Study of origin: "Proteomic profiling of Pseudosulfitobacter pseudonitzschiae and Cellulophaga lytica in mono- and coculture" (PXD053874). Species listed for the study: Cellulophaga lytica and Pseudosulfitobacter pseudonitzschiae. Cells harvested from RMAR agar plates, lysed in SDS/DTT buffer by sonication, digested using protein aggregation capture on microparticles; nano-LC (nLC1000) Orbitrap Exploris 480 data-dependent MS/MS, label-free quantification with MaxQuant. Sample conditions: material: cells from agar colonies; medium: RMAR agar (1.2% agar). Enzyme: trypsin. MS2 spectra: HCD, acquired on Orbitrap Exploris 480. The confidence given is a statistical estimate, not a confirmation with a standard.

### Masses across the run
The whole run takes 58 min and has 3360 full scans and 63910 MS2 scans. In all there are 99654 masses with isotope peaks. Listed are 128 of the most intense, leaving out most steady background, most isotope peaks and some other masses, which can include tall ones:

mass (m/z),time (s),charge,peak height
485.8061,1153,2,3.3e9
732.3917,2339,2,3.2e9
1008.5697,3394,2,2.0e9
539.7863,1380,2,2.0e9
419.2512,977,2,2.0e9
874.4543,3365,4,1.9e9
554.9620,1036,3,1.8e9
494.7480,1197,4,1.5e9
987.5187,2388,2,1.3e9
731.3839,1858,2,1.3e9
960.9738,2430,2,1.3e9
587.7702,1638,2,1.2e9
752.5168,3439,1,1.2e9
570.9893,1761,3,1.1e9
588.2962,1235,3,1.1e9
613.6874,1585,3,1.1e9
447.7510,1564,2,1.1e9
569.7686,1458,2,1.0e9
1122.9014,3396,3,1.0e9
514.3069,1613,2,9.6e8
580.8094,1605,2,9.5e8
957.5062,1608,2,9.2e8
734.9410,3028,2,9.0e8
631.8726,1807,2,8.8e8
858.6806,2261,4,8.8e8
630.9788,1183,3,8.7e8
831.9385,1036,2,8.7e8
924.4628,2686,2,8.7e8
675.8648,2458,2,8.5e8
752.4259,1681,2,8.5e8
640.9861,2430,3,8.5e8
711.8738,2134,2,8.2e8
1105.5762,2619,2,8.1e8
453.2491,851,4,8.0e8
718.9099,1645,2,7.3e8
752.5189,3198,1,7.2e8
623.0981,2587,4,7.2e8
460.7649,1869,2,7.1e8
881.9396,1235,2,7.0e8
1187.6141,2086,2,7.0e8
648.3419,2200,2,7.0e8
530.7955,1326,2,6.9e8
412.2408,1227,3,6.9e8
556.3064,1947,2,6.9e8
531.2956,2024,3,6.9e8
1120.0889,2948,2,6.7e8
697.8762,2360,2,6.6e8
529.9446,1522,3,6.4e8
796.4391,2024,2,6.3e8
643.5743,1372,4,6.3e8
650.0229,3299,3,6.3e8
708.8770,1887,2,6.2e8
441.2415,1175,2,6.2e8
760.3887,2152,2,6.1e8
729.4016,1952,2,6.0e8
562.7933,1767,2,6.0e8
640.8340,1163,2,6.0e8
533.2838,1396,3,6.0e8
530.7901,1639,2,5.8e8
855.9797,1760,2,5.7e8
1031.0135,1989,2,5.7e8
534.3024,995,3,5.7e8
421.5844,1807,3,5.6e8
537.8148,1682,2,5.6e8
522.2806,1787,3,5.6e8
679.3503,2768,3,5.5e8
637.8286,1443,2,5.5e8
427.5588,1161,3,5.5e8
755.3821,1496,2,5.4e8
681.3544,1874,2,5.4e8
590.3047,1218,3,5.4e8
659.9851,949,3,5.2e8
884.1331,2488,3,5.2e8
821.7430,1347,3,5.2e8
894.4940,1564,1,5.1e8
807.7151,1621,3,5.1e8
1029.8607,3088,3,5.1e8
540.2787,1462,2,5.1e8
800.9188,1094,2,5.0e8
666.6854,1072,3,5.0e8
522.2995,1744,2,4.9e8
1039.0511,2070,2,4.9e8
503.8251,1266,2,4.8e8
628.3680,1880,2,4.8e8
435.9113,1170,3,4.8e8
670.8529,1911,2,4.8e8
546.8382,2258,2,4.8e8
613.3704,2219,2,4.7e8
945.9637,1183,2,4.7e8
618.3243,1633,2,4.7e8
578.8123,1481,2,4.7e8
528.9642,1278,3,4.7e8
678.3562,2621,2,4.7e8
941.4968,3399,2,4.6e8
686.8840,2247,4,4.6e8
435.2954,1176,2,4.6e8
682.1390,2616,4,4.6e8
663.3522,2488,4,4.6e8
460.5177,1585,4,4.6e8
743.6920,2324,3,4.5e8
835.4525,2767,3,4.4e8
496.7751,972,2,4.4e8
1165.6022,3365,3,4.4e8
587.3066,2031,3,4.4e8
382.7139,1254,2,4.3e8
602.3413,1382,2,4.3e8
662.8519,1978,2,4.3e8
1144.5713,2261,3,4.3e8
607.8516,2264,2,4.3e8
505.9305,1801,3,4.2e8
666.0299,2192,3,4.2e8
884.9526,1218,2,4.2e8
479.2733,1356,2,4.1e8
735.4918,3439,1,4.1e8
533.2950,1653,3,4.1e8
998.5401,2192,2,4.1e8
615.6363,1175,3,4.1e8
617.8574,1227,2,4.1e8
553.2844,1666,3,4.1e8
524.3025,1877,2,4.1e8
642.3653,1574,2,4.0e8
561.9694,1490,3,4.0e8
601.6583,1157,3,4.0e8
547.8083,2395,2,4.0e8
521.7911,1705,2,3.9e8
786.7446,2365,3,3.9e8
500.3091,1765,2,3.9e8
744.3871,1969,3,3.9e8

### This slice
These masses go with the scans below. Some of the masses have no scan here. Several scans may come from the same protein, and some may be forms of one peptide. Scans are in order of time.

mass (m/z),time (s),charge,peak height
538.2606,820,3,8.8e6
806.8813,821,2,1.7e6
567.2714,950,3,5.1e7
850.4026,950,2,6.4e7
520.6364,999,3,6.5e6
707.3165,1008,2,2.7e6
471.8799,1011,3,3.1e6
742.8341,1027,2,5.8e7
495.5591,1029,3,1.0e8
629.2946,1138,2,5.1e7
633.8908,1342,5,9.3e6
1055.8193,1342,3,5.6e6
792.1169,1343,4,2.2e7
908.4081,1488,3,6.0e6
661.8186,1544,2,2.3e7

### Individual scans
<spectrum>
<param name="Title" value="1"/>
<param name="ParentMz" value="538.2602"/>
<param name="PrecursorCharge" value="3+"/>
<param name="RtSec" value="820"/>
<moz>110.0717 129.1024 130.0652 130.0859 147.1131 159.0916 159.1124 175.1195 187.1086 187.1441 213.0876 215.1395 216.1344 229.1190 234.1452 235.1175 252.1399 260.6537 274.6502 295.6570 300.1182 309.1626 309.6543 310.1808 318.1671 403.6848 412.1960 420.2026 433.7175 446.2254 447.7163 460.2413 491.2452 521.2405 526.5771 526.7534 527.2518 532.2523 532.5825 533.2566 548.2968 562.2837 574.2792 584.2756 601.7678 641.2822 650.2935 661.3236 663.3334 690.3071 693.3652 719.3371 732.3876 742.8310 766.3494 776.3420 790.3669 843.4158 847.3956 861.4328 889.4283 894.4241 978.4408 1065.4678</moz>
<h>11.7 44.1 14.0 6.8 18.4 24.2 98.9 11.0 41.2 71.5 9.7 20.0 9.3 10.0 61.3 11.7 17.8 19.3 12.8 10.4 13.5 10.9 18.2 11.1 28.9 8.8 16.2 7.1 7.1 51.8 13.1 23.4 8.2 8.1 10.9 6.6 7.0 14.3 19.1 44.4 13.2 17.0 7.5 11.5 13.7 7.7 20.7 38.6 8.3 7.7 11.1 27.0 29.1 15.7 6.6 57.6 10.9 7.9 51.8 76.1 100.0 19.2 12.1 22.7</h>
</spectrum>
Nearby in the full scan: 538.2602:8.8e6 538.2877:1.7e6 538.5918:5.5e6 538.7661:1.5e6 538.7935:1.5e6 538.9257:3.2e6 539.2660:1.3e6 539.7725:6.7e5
Peak annotations:
* 110.0717 = imm H
* 129.1024 = y1-H2O
* 130.0859 = y1-NH3
* 147.1131 = y1
* 159.0916 = imm W
* 213.0876 = internal PD
* 216.1344 = y2-H2O
* 234.1452 = y2
* 235.1175 = internal PH
* 274.6502 = b5(2+)
* 300.1182 = internal SPD
* 309.1626 = b6-H2O(2+)
* 309.6543 = b6-NH3(2+)
* 318.1671 = b6(2+)
* 403.6848 = b8-NH3(2+)
* 412.1960 = b8(2+)
* 420.2026 = internal ANPH
* 446.2254 = y4
* 447.7163 = b9(2+)
* 532.2523 = parent-H2O(3+)
* 532.5825 = parent-NH3(3+)
* 533.2566 = y5
* 548.2968 = b5
* 584.2756 = b11(2+)
* 601.7678 = y11(2+)
* 641.2822 = y12-H2O(2+)
* 650.2935 = y12(2+)
* 690.3071 = b13(2+)
* 719.3371 = y6
* 742.8310 = y14(2+)
* 790.3669 = y7
* 847.3956 = y8
* 894.4241 = b9
* 978.4408 = y9
* 1065.4678 = y10
Interpretation: KANPHSMGAWSPDSK
Posterior probability: 0.99
Not ruled out: none

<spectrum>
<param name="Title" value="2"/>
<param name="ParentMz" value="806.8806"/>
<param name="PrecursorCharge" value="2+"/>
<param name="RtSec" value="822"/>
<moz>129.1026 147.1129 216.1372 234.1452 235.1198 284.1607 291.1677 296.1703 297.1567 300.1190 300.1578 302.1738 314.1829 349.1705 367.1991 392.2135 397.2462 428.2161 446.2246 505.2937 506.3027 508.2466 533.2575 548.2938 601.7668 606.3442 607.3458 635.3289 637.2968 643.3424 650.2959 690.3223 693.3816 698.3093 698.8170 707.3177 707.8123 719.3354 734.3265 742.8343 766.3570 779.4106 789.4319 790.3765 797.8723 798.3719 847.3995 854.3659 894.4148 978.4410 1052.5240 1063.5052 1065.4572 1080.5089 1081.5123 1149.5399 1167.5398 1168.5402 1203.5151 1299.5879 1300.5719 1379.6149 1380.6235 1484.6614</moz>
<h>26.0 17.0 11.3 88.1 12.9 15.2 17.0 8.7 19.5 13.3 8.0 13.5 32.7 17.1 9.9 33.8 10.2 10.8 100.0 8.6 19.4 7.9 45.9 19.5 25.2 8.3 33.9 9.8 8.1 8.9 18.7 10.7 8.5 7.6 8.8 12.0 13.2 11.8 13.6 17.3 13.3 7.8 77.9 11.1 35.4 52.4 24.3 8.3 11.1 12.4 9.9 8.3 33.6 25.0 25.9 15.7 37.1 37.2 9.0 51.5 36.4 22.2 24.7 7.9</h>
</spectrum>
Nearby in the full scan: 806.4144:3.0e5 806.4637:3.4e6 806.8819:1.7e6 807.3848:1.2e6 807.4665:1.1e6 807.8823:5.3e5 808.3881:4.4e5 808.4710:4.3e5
Same neutral mass as scan 1, at another charge and at about the same time. The peaks in common include scan 1's y6, y7, y8, y9, y10, y11(2+), y12(2+) and y14(2+).
Peak annotations:
* 129.1026 = y1-H2O
* 147.1129 = y1
* 216.1372 = y2-H2O
* 234.1452 = y2
* 235.1198 = internal PH
* 296.1703 = b3-H2O
* 297.1567 = b3-NH3
* 300.1190 = internal SPD
* 314.1829 = b3
* 349.1705 = y3
* 428.2161 = y4-H2O
* 446.2246 = y4
* 533.2575 = y5
* 548.2938 = b5
* 601.7668 = y11(2+)
* 635.3289 = b6
* 650.2959 = y12(2+)
* 690.3223 = b13(2+)
* 698.3093 = y13-H2O(2+)
* 698.8170 = y13-H2O(2+) isotope
* 707.3177 = y13(2+)
* 719.3354 = y6
* 734.3265 = y14-NH3(2+)
* 742.8343 = y14(2+)
* 766.3570 = b7
* 790.3765 = y7
* 797.8723 = parent-H2O(2+)
* 798.3719 = parent-NH3(2+)
* 847.3995 = y8
* 894.4148 = b9
* 978.4410 = y9
* 1065.4572 = y10
* 1080.5089 = b10
* 1081.5123 = b10 isotope
* 1149.5399 = b11-H2O
* 1167.5398 = b11
* 1168.5402 = b11 isotope
* 1299.5879 = y12
* 1379.6149 = b13
* 1380.6235 = b13 isotope
* 1484.6614 = y14
Interpretation: KANPHSMGAWSPDSK
Posterior probability: 0.99
Not ruled out: none

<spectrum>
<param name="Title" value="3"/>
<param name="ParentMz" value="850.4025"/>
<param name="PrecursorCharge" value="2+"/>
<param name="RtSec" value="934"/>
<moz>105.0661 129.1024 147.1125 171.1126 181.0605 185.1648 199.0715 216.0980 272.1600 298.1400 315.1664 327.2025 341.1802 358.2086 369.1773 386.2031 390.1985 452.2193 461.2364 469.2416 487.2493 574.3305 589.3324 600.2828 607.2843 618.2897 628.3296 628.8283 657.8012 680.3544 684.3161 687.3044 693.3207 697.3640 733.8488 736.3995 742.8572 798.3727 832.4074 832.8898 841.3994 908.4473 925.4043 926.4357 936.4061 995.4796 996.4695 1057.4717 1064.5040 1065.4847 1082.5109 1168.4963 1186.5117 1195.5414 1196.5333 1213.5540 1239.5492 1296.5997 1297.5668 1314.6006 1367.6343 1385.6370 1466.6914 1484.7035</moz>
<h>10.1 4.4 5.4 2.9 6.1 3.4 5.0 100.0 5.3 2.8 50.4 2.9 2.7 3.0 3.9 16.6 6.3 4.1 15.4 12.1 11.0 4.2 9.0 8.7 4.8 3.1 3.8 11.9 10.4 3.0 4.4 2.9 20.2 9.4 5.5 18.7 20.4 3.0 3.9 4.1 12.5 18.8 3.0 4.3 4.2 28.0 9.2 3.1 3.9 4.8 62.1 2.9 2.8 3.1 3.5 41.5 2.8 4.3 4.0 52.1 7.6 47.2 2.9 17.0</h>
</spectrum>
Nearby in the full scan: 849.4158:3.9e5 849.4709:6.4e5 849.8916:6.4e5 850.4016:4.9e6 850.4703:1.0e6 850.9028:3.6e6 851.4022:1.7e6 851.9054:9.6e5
Peak annotations:
* 129.1024 = y1-H2O
* 147.1125 = y1
* 171.1126 = internal VA
* 199.0715 = b2-NH3
* 216.0980 = b2
* 272.1600 = internal VAT
* 298.1400 = b3-NH3
* 315.1664 = b3
* 358.2086 = a4
* 369.1773 = b4-NH3
* 386.2031 = b4
* 390.1985 = y3
* 461.2364 = y4
* 469.2416 = b5-H2O
* 487.2493 = b5
* 589.3324 = y5
* 600.2828 = b6-H2O
* 607.2843 = y11(2+)
* 618.2897 = b6
* 657.8012 = y12(2+)
* 684.3161 = y13-H2O(2+)
* 693.3207 = y13(2+)
* 733.8488 = y14-H2O(2+)
* 736.3995 = y6
* 742.8572 = y14(2+)
* 798.3727 = y15-NH3(2+)
* 841.3994 = parent-H2O(2+)
* 908.4473 = y8
* 995.4796 = y9
* 1064.5040 = y10-H2O
* 1065.4847 = y10-NH3
* 1082.5109 = y10
* 1195.5414 = y11-H2O
* 1196.5333 = y11-NH3
* 1213.5540 = y11
* 1296.5997 = y12-H2O
* 1297.5668 = y12-NH3
* 1314.6006 = y12
* 1367.6343 = y13-H2O
* 1385.6370 = y13
* 1466.6914 = y14-H2O
* 1484.7035 = y14
Interpretation: SQVATMSSGDFKANEK
Posterior probability: 0.99
Not ruled out: none

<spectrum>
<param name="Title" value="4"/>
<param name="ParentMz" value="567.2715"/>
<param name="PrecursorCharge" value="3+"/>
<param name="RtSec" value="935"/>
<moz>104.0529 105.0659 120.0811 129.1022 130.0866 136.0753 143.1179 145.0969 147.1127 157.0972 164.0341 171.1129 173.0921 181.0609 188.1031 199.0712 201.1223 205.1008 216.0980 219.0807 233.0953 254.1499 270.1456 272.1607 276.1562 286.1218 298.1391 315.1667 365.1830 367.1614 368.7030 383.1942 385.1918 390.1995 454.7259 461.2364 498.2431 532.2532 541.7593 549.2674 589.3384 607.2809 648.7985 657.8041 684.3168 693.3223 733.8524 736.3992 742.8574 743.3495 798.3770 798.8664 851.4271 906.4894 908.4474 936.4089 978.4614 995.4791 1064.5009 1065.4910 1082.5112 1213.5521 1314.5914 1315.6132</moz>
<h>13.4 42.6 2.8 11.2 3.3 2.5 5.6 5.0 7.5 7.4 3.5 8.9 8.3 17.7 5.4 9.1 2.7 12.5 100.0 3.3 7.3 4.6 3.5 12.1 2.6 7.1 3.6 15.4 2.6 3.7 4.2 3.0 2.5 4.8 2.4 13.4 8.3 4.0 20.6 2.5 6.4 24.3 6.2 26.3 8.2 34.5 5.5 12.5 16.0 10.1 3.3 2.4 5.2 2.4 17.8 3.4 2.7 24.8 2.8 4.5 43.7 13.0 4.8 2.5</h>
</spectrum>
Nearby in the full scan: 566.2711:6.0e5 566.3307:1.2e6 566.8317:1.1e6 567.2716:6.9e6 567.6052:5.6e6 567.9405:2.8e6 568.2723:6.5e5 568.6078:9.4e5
Same neutral mass as scan 3, in a different charge state and at about the same time. The peaks in common include scan 3's y9, y10, y11, y11(2+), y12, y12(2+), y13(2+) and y14(2+).
Peak annotations:
* 104.0529 = imm M
* 120.0811 = imm F
* 129.1022 = y1-H2O
* 130.0866 = y1-NH3
* 143.1179 = internal VA-CO
* 145.0969 = internal AT-CO
* 147.1127 = y1
* 171.1129 = internal VA
* 173.0921 = internal AT
* 188.1031 = a2
* 199.0712 = b2-NH3
* 205.1008 = internal TM-CO
* 216.0980 = b2
* 219.0807 = internal MS
* 233.0953 = internal TM
* 254.1499 = internal VAT-H2O
* 272.1607 = internal VAT
* 276.1562 = y2
* 298.1391 = b3-NH3
* 315.1667 = b3
* 368.7030 = y6(2+)
* 390.1995 = y3
* 454.7259 = y8(2+)
* 461.2364 = y4
* 498.2431 = y9(2+)
* 541.7593 = y10(2+)
* 607.2809 = y11(2+)
* 648.7985 = y12-H2O(2+)
* 657.8041 = y12(2+)
* 684.3168 = y13-H2O(2+)
* 693.3223 = y13(2+)
* 733.8524 = y14-H2O(2+)
* 736.3992 = y6
* 742.8574 = y14(2+)
* 798.3770 = y15-NH3(2+)
* 851.4271 = y7
* 908.4474 = y8
* 978.4614 = y9-NH3
* 995.4791 = y9
* 1064.5009 = y10-H2O
* 1065.4910 = y10-NH3
* 1082.5112 = y10
* 1213.5521 = y11
* 1314.5914 = y12
Interpretation: SQVATMSSGDFKANEK
Posterior probability: 0.99
Not ruled out: none

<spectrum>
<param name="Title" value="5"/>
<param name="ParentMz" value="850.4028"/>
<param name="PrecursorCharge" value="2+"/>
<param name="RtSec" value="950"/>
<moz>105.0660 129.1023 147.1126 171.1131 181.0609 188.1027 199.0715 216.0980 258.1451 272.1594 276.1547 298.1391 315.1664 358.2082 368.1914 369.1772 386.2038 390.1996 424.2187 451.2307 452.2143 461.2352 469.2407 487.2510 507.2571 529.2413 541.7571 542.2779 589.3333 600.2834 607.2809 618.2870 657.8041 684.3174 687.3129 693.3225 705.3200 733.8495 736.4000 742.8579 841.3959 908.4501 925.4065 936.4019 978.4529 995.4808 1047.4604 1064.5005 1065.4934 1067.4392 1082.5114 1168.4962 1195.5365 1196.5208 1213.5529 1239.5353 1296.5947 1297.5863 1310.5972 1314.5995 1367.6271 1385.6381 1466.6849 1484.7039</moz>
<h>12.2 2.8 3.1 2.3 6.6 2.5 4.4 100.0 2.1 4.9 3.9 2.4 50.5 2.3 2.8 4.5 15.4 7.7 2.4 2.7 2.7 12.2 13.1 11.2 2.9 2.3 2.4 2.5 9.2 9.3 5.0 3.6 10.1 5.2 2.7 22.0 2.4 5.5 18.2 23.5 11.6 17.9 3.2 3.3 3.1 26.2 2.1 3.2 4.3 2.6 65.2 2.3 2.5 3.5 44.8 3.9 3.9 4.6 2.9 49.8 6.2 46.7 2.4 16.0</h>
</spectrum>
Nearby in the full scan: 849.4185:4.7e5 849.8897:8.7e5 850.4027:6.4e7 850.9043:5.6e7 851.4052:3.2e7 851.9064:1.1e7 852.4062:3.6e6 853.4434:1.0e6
Same precursor as scan 3 and at about the same time. Recurring here: that scan's y11, y11(2+), y12, y12(2+), y13, y13(2+), y14 and y14(2+).
Peak annotations:
* 129.1023 = y1-H2O
* 147.1126 = y1
* 171.1131 = internal VA
* 188.1027 = a2
* 199.0715 = b2-NH3
* 216.0980 = b2
* 258.1451 = y2-H2O
* 272.1594 = internal VAT
* 276.1547 = y2
* 298.1391 = b3-NH3
* 315.1664 = b3
* 358.2082 = a4
* 368.1914 = b4-H2O
* 369.1772 = b4-NH3
* 386.2038 = b4
* 390.1996 = y3
* 461.2352 = y4
* 469.2407 = b5-H2O
* 487.2510 = b5
* 541.7571 = y10(2+)
* 589.3333 = y5
* 600.2834 = b6-H2O
* 607.2809 = y11(2+)
* 618.2870 = b6
* 657.8041 = y12(2+)
* 684.3174 = y13-H2O(2+)
* 687.3129 = b7-H2O
* 693.3225 = y13(2+)
* 705.3200 = b7
* 733.8495 = y14-H2O(2+)
* 736.4000 = y6
* 742.8579 = y14(2+)
* 841.3959 = parent-H2O(2+)
* 908.4501 = y8
* 978.4529 = y9-NH3
* 995.4808 = y9
* 1064.5005 = y10-H2O
* 1065.4934 = y10-NH3
* 1082.5114 = y10
* 1195.5365 = y11-H2O
* 1196.5208 = y11-NH3
* 1213.5529 = y11
* 1296.5947 = y12-H2O
* 1310.5972 = b13
* 1314.5995 = y12
* 1367.6271 = y13-H2O
* 1385.6381 = y13
* 1466.6849 = y14-H2O
* 1484.7039 = y14
Interpretation: SQVATMSSGDFKANEK
Posterior probability: 0.99
Not ruled out: none

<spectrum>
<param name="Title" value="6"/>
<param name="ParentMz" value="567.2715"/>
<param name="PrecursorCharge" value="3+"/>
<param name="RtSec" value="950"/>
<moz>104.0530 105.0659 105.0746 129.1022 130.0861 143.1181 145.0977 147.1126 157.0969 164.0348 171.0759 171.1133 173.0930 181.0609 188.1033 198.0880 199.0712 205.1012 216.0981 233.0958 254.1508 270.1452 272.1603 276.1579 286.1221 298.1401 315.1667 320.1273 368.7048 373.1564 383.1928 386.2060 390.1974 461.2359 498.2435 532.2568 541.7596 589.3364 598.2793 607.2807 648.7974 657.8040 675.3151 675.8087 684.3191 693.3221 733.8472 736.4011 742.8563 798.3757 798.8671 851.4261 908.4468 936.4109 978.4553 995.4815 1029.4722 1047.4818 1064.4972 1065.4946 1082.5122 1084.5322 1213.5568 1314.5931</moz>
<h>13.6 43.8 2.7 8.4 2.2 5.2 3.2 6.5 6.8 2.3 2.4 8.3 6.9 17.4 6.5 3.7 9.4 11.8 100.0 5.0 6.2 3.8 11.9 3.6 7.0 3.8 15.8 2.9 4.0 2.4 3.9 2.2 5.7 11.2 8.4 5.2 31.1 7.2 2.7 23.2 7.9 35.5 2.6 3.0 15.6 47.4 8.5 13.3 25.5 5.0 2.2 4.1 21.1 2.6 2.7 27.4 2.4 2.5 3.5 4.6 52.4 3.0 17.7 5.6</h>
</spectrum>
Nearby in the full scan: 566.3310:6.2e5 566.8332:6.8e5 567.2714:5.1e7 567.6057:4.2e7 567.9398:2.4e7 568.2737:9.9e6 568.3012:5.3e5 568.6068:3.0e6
The same precursor as scan 4 and at about the same time. Shared peaks include scan 4's y10, y10(2+), y11, y11(2+), y12, y12(2+), y13(2+) and y14(2+).
Peak annotations:
* 104.0530 = imm M
* 129.1022 = y1-H2O
* 130.0861 = y1-NH3
* 143.1181 = internal VA-CO
* 145.0977 = internal AT-CO
* 147.1126 = y1
* 171.1133 = internal VA
* 173.0930 = internal AT
* 188.1033 = a2
* 198.0880 = b2-H2O
* 199.0712 = b2-NH3
* 205.1012 = internal TM-CO
* 216.0981 = b2
* 233.0958 = internal TM
* 254.1508 = internal VAT-H2O
* 272.1603 = internal VAT
* 276.1579 = y2
* 298.1401 = b3-NH3
* 315.1667 = b3
* 320.1273 = internal TMS
* 368.7048 = y6(2+)
* 386.2060 = b4
* 390.1974 = y3
* 461.2359 = y4
* 498.2435 = y9(2+)
* 541.7596 = y10(2+)
* 589.3364 = y5
* 598.2793 = y11-H2O(2+)
* 607.2807 = y11(2+)
* 648.7974 = y12-H2O(2+)
* 657.8040 = y12(2+)
* 684.3191 = y13-H2O(2+)
* 693.3221 = y13(2+)
* 733.8472 = y14-H2O(2+)
* 736.4011 = y6
* 742.8563 = y14(2+)
* 798.3757 = y15-NH3(2+)
* 851.4261 = y7
* 908.4468 = y8
* 978.4553 = y9-NH3
* 995.4815 = y9
* 1064.4972 = y10-H2O
* 1065.4946 = y10-NH3
* 1082.5122 = y10
* 1213.5568 = y11
* 1314.5931 = y12
Interpretation: SQVATMSSGDFKANEK
Posterior probability: 0.99
Not ruled out: none

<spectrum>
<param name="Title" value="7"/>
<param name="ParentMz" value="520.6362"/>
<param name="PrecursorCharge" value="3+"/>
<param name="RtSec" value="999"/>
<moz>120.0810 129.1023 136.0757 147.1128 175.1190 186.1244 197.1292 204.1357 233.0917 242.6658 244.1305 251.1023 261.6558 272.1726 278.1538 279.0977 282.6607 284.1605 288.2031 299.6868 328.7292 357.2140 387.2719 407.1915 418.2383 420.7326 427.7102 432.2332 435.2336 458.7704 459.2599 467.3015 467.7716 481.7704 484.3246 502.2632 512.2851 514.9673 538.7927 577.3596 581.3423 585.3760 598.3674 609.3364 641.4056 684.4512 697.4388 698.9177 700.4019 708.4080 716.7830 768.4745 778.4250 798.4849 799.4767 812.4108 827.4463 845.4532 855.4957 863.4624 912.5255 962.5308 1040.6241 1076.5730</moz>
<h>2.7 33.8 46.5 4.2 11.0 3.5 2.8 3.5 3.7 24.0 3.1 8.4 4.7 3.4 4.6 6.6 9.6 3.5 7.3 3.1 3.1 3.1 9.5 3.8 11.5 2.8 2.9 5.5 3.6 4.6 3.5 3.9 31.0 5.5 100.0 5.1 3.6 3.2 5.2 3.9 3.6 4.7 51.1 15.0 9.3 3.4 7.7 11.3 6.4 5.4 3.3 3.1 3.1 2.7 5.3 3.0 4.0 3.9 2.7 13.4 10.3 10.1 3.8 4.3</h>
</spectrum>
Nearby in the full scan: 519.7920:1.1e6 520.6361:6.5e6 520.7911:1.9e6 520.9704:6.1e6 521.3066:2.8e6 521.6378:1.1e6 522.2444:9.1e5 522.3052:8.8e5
Peak annotations:
* 136.0757 = imm Y
* 175.1190 = y1
* 186.1244 = internal KG
* 197.1292 = internal PV
* 242.6658 = y4(2+)
* 244.1305 = internal DK
* 251.1023 = a2
* 279.0977 = b2
* 288.2031 = y2
* 299.6868 = y5(2+)
* 357.2140 = internal DKI
* 387.2719 = y3
* 407.1915 = b3
* 432.2332 = b8(2+)
* 467.3015 = y4-NH3
* 481.7704 = b9(2+)
* 484.3246 = y4
* 502.2632 = b4-H2O
* 538.7927 = b10(2+)
* 577.3596 = y11(2+)
* 581.3423 = y5-NH3
* 598.3674 = y5
* 641.4056 = y12(2+)
* 697.4388 = y6
* 698.9177 = y13(2+)
* 768.4745 = y7
* 845.4532 = b8-H2O
* 863.4624 = b8
* 912.5255 = y9
* 962.5308 = b9
* 1040.6241 = y10
* 1076.5730 = b10
Interpretation: YDKIKGSAVNPVLR
Posterior probability: 0.99
Not ruled out: none

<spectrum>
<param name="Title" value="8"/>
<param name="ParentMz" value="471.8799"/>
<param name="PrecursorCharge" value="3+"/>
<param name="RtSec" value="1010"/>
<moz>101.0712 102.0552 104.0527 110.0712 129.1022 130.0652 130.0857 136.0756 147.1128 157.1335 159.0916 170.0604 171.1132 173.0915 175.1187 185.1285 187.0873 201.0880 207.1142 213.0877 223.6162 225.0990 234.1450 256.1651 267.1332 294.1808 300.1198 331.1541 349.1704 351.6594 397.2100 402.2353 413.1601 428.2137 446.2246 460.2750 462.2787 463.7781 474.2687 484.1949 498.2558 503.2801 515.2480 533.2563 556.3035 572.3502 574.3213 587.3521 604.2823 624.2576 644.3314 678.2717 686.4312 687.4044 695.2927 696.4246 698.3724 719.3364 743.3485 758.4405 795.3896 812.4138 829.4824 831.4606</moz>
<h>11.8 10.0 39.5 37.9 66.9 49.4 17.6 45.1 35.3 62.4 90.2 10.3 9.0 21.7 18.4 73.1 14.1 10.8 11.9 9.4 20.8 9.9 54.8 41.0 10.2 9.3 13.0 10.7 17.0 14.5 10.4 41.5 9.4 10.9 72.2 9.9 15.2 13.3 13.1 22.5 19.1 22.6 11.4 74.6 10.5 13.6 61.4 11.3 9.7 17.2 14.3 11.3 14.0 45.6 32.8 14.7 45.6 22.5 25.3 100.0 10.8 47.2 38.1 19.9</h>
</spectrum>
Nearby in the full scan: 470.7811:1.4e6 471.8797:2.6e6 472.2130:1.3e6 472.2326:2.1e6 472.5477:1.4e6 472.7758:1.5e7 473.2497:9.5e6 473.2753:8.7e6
Compared with scan 2, the neutral mass is about 199.13 Da lighter. The peaks in common include that scan's y1, y2, y3, y4, y5 and y6. Moved by the same mass: that scan's b9 to 695.2927 (b7 here).
Peak annotations:
* 104.0527 = imm M
* 110.0712 = imm H
* 129.1022 = y1-H2O
* 130.0857 = y1-NH3
* 147.1128 = y1
* 159.0916 = imm W
* 223.6162 = y4(2+)
* 234.1450 = y2
* 267.1332 = y5(2+)
* 300.1198 = internal SPD
* 331.1541 = b3-H2O
* 349.1704 = y3
* 351.6594 = y6-NH3(2+)
* 413.1601 = internal HSMG
* 428.2137 = y4-H2O
* 446.2246 = y4
* 515.2480 = y5-H2O
* 533.2563 = y5
* 624.2576 = b6
* 678.2717 = b7-NH3
* 695.2927 = b7
* 719.3364 = y6
Interpretation: NPHSMGAWSPDSK
Posterior probability: 0.99
Not ruled out: none

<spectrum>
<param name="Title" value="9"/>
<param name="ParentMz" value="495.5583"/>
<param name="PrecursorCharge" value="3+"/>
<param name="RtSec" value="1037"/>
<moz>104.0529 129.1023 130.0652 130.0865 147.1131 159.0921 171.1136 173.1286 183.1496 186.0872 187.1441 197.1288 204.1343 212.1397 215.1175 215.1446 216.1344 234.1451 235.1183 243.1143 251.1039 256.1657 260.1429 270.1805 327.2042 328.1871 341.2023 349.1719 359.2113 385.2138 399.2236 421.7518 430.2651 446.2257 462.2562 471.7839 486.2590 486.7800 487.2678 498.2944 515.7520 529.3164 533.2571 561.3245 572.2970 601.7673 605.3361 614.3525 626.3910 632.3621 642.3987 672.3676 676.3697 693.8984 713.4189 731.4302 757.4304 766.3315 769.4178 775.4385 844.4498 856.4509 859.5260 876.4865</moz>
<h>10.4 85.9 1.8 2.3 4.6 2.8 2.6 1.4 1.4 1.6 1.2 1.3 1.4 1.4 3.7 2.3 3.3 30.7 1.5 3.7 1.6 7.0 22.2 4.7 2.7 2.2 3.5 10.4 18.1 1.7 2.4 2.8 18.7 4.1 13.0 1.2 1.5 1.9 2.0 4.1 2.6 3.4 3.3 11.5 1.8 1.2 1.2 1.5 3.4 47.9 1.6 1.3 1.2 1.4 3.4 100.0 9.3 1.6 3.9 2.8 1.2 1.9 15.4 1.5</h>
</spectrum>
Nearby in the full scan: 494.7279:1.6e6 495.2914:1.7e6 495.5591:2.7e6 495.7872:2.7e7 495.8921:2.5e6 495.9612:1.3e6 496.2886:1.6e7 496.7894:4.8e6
Against scan 8, the neutral mass is about 71.04 Da heavier. Shared peaks include scan 8's y1, y2, y3, y4 and y5. Shifted by that mass: scan 8's b7 to 766.3315 (b8 here).
Peak annotations:
* 104.0529 = imm M
* 129.1023 = y1-H2O
* 130.0865 = y1-NH3
* 147.1131 = y1
* 159.0921 = imm W
* 186.0872 = b2
* 216.1344 = y2-H2O
* 234.1451 = y2
* 349.1719 = y3
* 446.2257 = y4
* 533.2571 = y5
* 601.7673 = y11(2+)
* 766.3315 = b8
Interpretation: ANPHSMGAWSPDSK
Posterior probability: 0.90
Not ruled out: none
Probable second peptide in the scan: MKVAVLDSK [z=2] - b2 260.1429, b3 359.2113, y4 462.2562, b5 529.3164, y5 561.3245, y6 632.3621, b6 642.3987, y7 731.4302, b7 757.4304, y8 859.5260

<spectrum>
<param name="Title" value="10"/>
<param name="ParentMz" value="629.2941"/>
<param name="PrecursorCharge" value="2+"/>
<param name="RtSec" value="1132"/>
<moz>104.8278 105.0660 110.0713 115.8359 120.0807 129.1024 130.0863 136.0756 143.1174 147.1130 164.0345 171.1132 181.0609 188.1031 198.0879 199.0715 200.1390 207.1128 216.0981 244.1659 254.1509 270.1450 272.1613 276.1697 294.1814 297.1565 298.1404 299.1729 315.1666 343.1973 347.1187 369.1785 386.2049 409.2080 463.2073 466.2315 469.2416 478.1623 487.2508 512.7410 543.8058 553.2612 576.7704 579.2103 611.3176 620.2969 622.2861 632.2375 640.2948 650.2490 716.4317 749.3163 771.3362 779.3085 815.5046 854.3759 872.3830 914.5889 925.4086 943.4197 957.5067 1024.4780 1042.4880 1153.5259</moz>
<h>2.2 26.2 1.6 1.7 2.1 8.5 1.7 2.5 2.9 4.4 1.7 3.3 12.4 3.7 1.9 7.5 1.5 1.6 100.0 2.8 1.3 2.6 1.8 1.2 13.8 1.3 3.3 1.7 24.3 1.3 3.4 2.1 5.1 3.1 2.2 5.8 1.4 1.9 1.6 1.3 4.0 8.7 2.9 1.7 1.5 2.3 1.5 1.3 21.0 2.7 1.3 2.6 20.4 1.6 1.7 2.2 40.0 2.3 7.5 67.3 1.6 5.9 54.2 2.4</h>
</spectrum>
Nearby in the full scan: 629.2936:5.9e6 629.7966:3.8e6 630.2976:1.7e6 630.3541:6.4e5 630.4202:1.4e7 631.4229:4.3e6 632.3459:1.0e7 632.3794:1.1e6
Compared with scan 3, this peptide measures about 442.22 Da lighter. The peaks in common include scan 3's b2, b3, b4, b5 and y1. Shifted by that mass: that scan's y6 to 294.1814 (y2 here), y8 to 466.2315 (y4 here), y9 to 553.2612 (y5 here), y10 to 640.2948 (y6 here), y11 to 771.3362 (y7 here).
Peak annotations:
* 120.0807 = imm F
* 129.1024 = y1-H2O
* 130.0863 = y1-NH3
* 143.1174 = internal VA-CO
* 147.1130 = y1
* 171.1132 = internal VA
* 188.1031 = a2
* 198.0879 = b2-H2O
* 199.0715 = b2-NH3
* 216.0981 = b2
* 254.1509 = internal VAT-H2O
* 272.1613 = internal VAT
* 276.1697 = y2-H2O
* 294.1814 = y2
* 297.1565 = b3-H2O
* 298.1404 = b3-NH3
* 299.1729 = internal QVA
* 315.1666 = b3
* 347.1187 = internal SSGD
* 369.1785 = b4-NH3
* 386.2049 = b4
* 409.2080 = y3
* 463.2073 = y9-H2O(2+)
* 466.2315 = y4
* 469.2416 = b5-H2O
* 487.2508 = b5
* 512.7410 = y10-H2O(2+)
* 553.2612 = y5
* 576.7704 = y11-H2O(2+)
* 622.2861 = y6-H2O
* 640.2948 = y6
* 771.3362 = y7
* 854.3759 = y8-H2O
* 872.3830 = y8
* 925.4086 = y9-H2O
* 943.4197 = y9
* 1024.4780 = y10-H2O
* 1042.4880 = y10
* 1153.5259 = y11-NH3
Interpretation: SQVATMSSGDFK
Posterior probability: 0.99
Not ruled out: none

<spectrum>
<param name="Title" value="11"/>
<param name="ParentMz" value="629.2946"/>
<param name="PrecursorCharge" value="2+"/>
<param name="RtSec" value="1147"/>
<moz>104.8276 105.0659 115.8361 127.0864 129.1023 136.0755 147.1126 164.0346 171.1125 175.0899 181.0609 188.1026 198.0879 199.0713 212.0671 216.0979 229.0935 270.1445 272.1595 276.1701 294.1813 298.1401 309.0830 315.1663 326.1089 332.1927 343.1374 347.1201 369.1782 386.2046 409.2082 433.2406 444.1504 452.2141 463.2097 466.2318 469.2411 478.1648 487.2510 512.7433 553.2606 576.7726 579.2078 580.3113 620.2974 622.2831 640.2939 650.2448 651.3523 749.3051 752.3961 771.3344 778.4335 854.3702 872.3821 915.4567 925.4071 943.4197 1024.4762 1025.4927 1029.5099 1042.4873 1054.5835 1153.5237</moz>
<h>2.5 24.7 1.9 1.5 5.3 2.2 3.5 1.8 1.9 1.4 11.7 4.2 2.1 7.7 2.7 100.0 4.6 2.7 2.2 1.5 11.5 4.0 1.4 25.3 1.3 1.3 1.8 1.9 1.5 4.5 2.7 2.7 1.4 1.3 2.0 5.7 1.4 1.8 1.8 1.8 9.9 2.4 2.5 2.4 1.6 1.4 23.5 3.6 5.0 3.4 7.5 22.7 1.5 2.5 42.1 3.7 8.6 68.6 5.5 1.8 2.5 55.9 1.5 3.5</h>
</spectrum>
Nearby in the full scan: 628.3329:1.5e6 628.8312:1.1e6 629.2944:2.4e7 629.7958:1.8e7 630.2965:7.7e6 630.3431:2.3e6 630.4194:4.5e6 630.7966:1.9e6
The same precursor as scan 10 and at about the same time. The peaks in common include scan 10's y3, y4, y5, y6, y7, y8, y9 and y10.
Peak annotations:
* 129.1023 = y1-H2O
* 147.1126 = y1
* 171.1125 = internal VA
* 188.1026 = a2
* 198.0879 = b2-H2O
* 199.0713 = b2-NH3
* 216.0979 = b2
* 272.1595 = internal VAT
* 276.1701 = y2-H2O
* 294.1813 = y2
* 298.1401 = b3-NH3
* 315.1663 = b3
* 347.1201 = internal SSGD
* 369.1782 = b4-NH3
* 386.2046 = b4
* 409.2082 = y3
* 463.2097 = y9-H2O(2+)
* 466.2318 = y4
* 469.2411 = b5-H2O
* 487.2510 = b5
* 512.7433 = y10-H2O(2+)
* 553.2606 = y5
* 576.7726 = y11-H2O(2+)
* 622.2831 = y6-H2O
* 640.2939 = y6
* 771.3344 = y7
* 854.3702 = y8-H2O
* 872.3821 = y8
* 925.4071 = y9-H2O
* 943.4197 = y9
* 1024.4762 = y10-H2O
* 1042.4873 = y10
* 1153.5237 = y11-NH3
Interpretation: SQVATMSSGDFK
Posterior probability: 0.99
Not ruled out: none

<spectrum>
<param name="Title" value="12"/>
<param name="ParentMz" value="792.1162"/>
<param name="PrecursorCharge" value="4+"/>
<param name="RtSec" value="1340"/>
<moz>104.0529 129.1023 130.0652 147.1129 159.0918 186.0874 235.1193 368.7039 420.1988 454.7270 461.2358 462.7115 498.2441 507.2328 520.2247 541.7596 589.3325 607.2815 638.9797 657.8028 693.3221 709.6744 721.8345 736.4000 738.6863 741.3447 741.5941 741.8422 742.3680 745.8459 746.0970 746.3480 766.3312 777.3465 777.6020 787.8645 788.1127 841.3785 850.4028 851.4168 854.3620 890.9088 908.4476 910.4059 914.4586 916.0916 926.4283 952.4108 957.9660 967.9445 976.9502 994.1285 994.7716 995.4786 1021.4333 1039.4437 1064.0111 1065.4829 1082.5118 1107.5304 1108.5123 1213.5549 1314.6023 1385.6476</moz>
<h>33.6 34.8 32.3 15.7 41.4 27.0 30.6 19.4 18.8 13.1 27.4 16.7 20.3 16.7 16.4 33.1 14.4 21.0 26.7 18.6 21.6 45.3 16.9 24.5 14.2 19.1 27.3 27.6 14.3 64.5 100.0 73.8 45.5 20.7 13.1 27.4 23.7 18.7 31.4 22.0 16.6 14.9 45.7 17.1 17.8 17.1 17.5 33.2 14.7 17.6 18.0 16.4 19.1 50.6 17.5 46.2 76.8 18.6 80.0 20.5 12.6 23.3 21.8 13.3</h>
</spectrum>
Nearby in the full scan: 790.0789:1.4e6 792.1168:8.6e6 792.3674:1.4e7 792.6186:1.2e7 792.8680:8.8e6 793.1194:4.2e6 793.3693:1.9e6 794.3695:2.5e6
Compared with scan 4, this peptide measures about 1465.64 Da heavier. Shared peaks include that scan's y9(2+), y10, y10(2+), y11, y11(2+), y12, y12(2+) and y13(2+).
Peak annotations:
* 104.0529 = imm M
* 129.1023 = y1-H2O
* 147.1129 = y1
* 159.0918 = imm W
* 186.0874 = b2
* 235.1193 = internal PH
* 368.7039 = y6(2+)
* 420.1988 = b4
* 454.7270 = y8(2+)
* 461.2358 = y4
* 498.2441 = y9(2+)
* 507.2328 = b5
* 520.2247 = b10(2+)
* 541.7596 = y10(2+)
* 589.3325 = y5
* 607.2815 = y11(2+)
* 638.9797 = y18(3+)
* 657.8028 = y12(2+)
* 693.3221 = y13(2+)
* 709.6744 = y20(3+)
* 736.4000 = y6
* 738.6863 = y21(3+)
* 745.8459 = y28(4+)
* 746.0970 = y28(4+) isotope
* 746.3480 = y28(4+) 2nd isotope
* 766.3312 = b8
* 777.3465 = b15(2+)
* 787.8645 = parent-NH3(4+)
* 788.1127 = parent-NH3(4+) isotope
* 841.3785 = b16(2+)
* 850.4028 = y16(2+)
* 890.9088 = b17(2+)
* 908.4476 = y8
* 914.4586 = y17(2+)
* 916.0916 = y26(3+)
* 926.4283 = b18(2+)
* 952.4108 = b9
* 957.9660 = y18(2+)
* 967.9445 = b19-H2O(2+)
* 976.9502 = b19(2+)
* 994.1285 = y28(3+)
* 995.4786 = y9
* 1021.4333 = b10-H2O
* 1039.4437 = b10
* 1064.0111 = y20(2+)
* 1065.4829 = y10-NH3
* 1082.5118 = y10
* 1107.5304 = y21(2+)
* 1213.5549 = y11
* 1314.6023 = y12
* 1385.6476 = y13
Interpretation: ANPHSMGAWSPDSKSQVATMSSGDFKANEK
Posterior probability: 0.99
Not ruled out: none

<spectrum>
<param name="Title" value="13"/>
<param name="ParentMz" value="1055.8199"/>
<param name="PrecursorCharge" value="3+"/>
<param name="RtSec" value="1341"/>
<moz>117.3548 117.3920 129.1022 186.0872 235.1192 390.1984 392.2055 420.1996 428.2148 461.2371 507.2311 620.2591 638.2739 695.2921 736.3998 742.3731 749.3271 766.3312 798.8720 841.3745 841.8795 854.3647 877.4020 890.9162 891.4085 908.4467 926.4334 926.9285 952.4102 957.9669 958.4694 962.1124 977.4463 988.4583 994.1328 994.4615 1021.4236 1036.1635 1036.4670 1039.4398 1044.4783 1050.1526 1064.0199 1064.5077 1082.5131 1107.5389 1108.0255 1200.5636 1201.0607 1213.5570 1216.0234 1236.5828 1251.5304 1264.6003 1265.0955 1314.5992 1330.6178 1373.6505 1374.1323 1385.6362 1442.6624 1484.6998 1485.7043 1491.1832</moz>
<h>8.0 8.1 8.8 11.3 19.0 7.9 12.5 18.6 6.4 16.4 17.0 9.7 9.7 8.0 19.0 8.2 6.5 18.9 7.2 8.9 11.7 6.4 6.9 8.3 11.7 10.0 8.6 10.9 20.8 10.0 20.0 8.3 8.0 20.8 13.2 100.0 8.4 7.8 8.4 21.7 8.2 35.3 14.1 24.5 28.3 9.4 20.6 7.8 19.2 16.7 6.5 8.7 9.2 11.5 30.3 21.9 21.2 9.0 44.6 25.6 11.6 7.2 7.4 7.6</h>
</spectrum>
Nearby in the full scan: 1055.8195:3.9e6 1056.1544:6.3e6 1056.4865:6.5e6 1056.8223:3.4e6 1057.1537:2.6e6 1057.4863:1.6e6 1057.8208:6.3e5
The same neutral mass as scan 12, in a different charge state and at about the same time. Recurring here: scan 12's y6, y8, y10, y11, y12, y13, y18(2+) and y20(2+).
Peak annotations:
* 129.1022 = y1-H2O
* 186.0872 = b2
* 235.1192 = internal PH
* 390.1984 = y3
* 392.2055 = a4
* 420.1996 = b4
* 428.2148 = internal PDSK
* 461.2371 = y4
* 507.2311 = b5
* 620.2591 = b6-H2O
* 638.2739 = b6
* 695.2921 = b7
* 736.3998 = y6
* 766.3312 = b8
* 841.3745 = b16(2+)
* 841.8795 = y16-NH3(2+)
* 890.9162 = b17(2+)
* 908.4467 = y8
* 926.4334 = b18(2+)
* 926.9285 = b18(2+) isotope
* 952.4102 = b9
* 957.9669 = y18(2+)
* 958.4694 = y18(2+) isotope
* 1021.4236 = b10-H2O
* 1039.4398 = b10
* 1050.1526 = parent-NH3(3+)
* 1064.0199 = y20(2+)
* 1064.5077 = y10-H2O
* 1082.5131 = y10
* 1200.5636 = y22(2+)
* 1201.0607 = y22(2+) isotope
* 1213.5570 = y11
* 1251.5304 = b12
* 1264.6003 = y24(2+)
* 1265.0955 = y24(2+) isotope
* 1314.5992 = y12
* 1385.6362 = y13
* 1484.6998 = y14
* 1485.7043 = y14 isotope
Interpretation: ANPHSMGAWSPDSKSQVATMSSGDFKANEK
Posterior probability: 0.99
Not ruled out: none

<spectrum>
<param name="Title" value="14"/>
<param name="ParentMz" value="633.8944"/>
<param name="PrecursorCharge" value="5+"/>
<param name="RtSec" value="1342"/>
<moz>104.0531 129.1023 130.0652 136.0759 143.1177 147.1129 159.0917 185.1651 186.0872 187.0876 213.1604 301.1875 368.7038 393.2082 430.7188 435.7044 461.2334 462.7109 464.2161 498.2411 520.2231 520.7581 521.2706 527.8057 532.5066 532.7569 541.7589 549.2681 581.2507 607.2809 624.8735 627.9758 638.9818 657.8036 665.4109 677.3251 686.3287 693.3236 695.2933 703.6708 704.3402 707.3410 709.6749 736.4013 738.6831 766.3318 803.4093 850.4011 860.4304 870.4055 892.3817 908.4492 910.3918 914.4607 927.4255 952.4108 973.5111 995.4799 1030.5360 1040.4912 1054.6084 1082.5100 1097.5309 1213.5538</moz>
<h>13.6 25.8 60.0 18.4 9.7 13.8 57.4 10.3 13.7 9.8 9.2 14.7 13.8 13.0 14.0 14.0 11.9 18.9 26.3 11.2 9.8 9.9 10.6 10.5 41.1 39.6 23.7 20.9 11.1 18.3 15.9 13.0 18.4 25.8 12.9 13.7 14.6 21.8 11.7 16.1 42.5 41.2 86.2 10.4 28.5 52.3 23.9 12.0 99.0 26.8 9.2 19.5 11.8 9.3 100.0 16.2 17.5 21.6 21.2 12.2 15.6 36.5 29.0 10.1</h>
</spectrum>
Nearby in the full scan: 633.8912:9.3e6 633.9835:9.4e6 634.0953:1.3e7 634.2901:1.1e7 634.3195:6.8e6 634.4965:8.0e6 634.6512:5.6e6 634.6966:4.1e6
Same neutral mass as scan 12, at another charge and at about the same time. Shared peaks include that scan's y11, y11(2+), y12(2+), y13(2+), y16(2+), y18(3+), y20(3+) and y21(3+).
Peak annotations:
* 104.0531 = imm M
* 129.1023 = y1-H2O
* 147.1129 = y1
* 159.0917 = imm W
* 186.0872 = b2
* 187.0876 = y3-NH3(2+)
* 368.7038 = y6(2+)
* 461.2334 = y4
* 498.2411 = y9(2+)
* 520.2231 = b10(2+)
* 532.7569 = y10-H2O(2+)
* 541.7589 = y10(2+)
* 581.2507 = internal PHSMGA
* 607.2809 = y11(2+)
* 638.9818 = y18(3+)
* 657.8036 = y12(2+)
* 677.3251 = y19(3+)
* 693.3236 = y13(2+)
* 695.2933 = b7
* 709.6749 = y20(3+)
* 736.4013 = y6
* 738.6831 = y21(3+)
* 766.3318 = b8
* 850.4011 = y16(2+)
* 908.4492 = y8
* 952.4108 = b9
* 995.4799 = y9
* 1082.5100 = y10
* 1213.5538 = y11
Interpretation: ANPHSMGAWSPDSKSQVATMSSGDFKANEK
Posterior probability: 0.99
Not ruled out: none
Probable second peptide in the scan: MRVDTTVGIGYGEDMKK [z=3] - b6 704.3402, y6 707.3410, b7 803.4093, b8 860.4304, y7 870.4055, y8 927.4255, b9 973.5111, b10 1030.5360, y10 1097.5309

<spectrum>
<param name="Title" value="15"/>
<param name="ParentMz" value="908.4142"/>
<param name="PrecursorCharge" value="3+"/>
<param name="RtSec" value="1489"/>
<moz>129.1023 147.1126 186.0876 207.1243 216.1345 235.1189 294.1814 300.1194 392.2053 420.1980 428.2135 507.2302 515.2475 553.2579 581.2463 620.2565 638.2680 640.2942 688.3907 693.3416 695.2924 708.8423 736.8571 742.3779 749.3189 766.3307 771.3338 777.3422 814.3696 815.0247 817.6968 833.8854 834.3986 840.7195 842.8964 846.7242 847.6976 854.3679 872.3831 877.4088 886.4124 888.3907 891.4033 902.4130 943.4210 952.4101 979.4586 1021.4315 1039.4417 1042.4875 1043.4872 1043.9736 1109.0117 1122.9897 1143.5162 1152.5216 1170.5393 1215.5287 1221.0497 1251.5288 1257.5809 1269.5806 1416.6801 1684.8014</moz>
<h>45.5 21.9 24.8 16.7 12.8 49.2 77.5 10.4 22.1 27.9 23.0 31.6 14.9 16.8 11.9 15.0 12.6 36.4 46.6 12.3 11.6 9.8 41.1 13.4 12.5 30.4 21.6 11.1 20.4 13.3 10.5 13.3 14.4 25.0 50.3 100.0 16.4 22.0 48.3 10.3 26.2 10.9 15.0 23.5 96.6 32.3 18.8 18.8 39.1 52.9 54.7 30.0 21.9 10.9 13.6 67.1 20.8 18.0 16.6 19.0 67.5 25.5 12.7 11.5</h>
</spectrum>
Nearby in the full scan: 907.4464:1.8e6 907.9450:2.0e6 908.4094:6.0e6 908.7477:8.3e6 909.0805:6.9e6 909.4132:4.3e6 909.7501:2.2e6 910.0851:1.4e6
Compared with scan 14, the neutral mass is about 442.21 Da lighter. Shared peaks include scan 14's b2, b7, b8, b9 and y1. Shifted by that mass: scan 14's y6 to 294.1814 (y2 here), y9 to 553.2579 (y5 here), y10 to 640.2942 (y6 here), y11 to 771.3338 (y7 here).
Peak annotations:
* 129.1023 = y1-H2O
* 147.1126 = y1
* 186.0876 = b2
* 207.1243 = internal PH-CO
* 216.1345 = internal SK
* 235.1189 = internal PH
* 294.1814 = y2
* 300.1194 = internal SPD
* 392.2053 = a4
* 420.1980 = b4
* 428.2135 = internal PDSK
* 507.2302 = b5
* 515.2475 = internal PDSKS
* 553.2579 = y5
* 581.2463 = internal PHSMGA
* 620.2565 = b6-H2O
* 638.2680 = b6
* 640.2942 = y6
* 693.3416 = y13(2+)
* 695.2924 = b7
* 736.8571 = y14(2+)
* 766.3307 = b8
* 771.3338 = y7
* 777.3422 = b15(2+)
* 814.3696 = y23(3+)
* 833.8854 = y16-H2O(2+)
* 842.8964 = y16(2+)
* 846.7242 = y24(3+)
* 854.3679 = y8-H2O
* 872.3831 = y8
* 877.4088 = y17-H2O(2+)
* 886.4124 = y17(2+)
* 902.4130 = parent-H2O(3+)
* 943.4210 = y9
* 952.4101 = b9
* 979.4586 = y18(2+)
* 1021.4315 = b10-H2O
* 1039.4417 = b10
* 1042.4875 = y10
* 1043.4872 = y20(2+)
* 1109.0117 = y21(2+)
* 1143.5162 = y22-H2O(2+)
* 1152.5216 = y22(2+)
* 1170.5393 = y11
* 1215.5287 = b24(2+)
* 1221.0497 = y23(2+)
* 1251.5288 = b12
* 1257.5809 = y12
* 1269.5806 = y24(2+)
* 1684.8014 = y16
Interpretation: ANPHSMGAWSPDSKSQVATMSSGDFK
Posterior probability: 0.99
Not ruled out: none

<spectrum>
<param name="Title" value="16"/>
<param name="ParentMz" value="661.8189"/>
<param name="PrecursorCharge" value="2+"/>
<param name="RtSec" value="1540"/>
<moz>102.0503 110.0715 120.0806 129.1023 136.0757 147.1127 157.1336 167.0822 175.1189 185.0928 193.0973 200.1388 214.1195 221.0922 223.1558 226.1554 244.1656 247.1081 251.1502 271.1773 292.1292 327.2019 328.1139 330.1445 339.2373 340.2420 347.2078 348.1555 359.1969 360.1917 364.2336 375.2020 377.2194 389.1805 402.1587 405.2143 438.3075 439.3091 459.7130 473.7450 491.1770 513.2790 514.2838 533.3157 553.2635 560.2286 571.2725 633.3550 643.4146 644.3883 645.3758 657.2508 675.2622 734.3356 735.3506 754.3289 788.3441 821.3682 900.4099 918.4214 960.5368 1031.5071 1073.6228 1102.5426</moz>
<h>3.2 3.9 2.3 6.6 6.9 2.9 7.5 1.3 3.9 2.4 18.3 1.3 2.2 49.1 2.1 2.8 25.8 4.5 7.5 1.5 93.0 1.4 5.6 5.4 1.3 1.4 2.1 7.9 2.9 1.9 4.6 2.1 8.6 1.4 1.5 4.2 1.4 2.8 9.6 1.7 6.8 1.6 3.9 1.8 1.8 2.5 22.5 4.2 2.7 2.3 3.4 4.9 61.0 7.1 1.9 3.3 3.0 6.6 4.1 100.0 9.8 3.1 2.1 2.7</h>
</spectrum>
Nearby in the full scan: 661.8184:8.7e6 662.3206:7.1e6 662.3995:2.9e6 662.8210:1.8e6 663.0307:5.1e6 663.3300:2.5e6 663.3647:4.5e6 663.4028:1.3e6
Peak annotations:
* 129.1023 = y1-H2O
* 136.0757 = imm Y
* 147.1127 = y1
* 167.0822 = internal PS-H2O
* 185.0928 = internal PS
* 193.0973 = a2
* 221.0922 = b2
* 226.1554 = y2-H2O
* 244.1656 = y2
* 292.1292 = b3
* 328.1139 = internal PDD
* 330.1445 = internal PSY-H2O
* 348.1555 = internal PSY
* 359.1969 = y3
* 377.2194 = a4
* 405.2143 = b4
* 459.7130 = y8(2+)
* 491.1770 = internal YPDD
* 553.2635 = y5-H2O
* 571.2725 = y5
* 675.2622 = internal PSYPDD
* 734.3356 = y6
* 821.3682 = y7
* 900.4099 = y8-H2O
* 918.4214 = y8
* 1031.5071 = y9
* 1102.5426 = y10
Interpretation: GYAIPSYPDDPK
Posterior probability: 0.99
Not ruled out: none

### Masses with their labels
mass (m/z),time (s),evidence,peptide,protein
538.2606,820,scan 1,KANPHSMGAWSPDSK,Isocitrate dehydrogenase [NADP] (F0RFA8)
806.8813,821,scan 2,KANPHSMGAWSPDSK,Isocitrate dehydrogenase [NADP] (F0RFA8)
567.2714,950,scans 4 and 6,SQVATMSSGDFKANEK,Isocitrate dehydrogenase [NADP] (F0RFA8)
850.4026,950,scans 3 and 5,SQVATMSSGDFKANEK,Isocitrate dehydrogenase [NADP] (F0RFA8)
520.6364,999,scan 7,YDKIKGSAVNPVLR,Isocitrate dehydrogenase [NADP] (F0RFA8)
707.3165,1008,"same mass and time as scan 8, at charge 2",NPHSMGAWSPDSK,Isocitrate dehydrogenase [NADP] (F0RFA8)
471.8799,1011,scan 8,NPHSMGAWSPDSK,Isocitrate dehydrogenase [NADP] (F0RFA8)
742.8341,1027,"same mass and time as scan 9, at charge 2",ANPHSMGAWSPDSK,Isocitrate dehydrogenase [NADP] (F0RFA8)
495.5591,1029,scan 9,ANPHSMGAWSPDSK,Isocitrate dehydrogenase [NADP] (F0RFA8)
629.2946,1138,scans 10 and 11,SQVATMSSGDFK,Isocitrate dehydrogenase [NADP] (F0RFA8)
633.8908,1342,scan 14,ANPHSMGAWSPDSKSQVATMSSGDFKANEK,Isocitrate dehydrogenase [NADP] (F0RFA8)
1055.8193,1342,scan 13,ANPHSMGAWSPDSKSQVATMSSGDFKANEK,Isocitrate dehydrogenase [NADP] (F0RFA8)
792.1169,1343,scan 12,ANPHSMGAWSPDSKSQVATMSSGDFKANEK,Isocitrate dehydrogenase [NADP] (F0RFA8)
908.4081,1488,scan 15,ANPHSMGAWSPDSKSQVATMSSGDFK,Isocitrate dehydrogenase [NADP] (F0RFA8)
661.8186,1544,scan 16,GYAIPSYPDDPK,Isocitrate dehydrogenase [NADP] (F0RFA8)

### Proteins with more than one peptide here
- Scans 1, 2, 3, 4, 5, 6, 7, 8, 9, 10, 11, 12, 13, 14, 15 and 16: 9 peptides of Isocitrate dehydrogenase [NADP] (Celly_0015, F0RFA8). These scans cover residues 102-113, 124-137 and 154-184 of its 736 residues.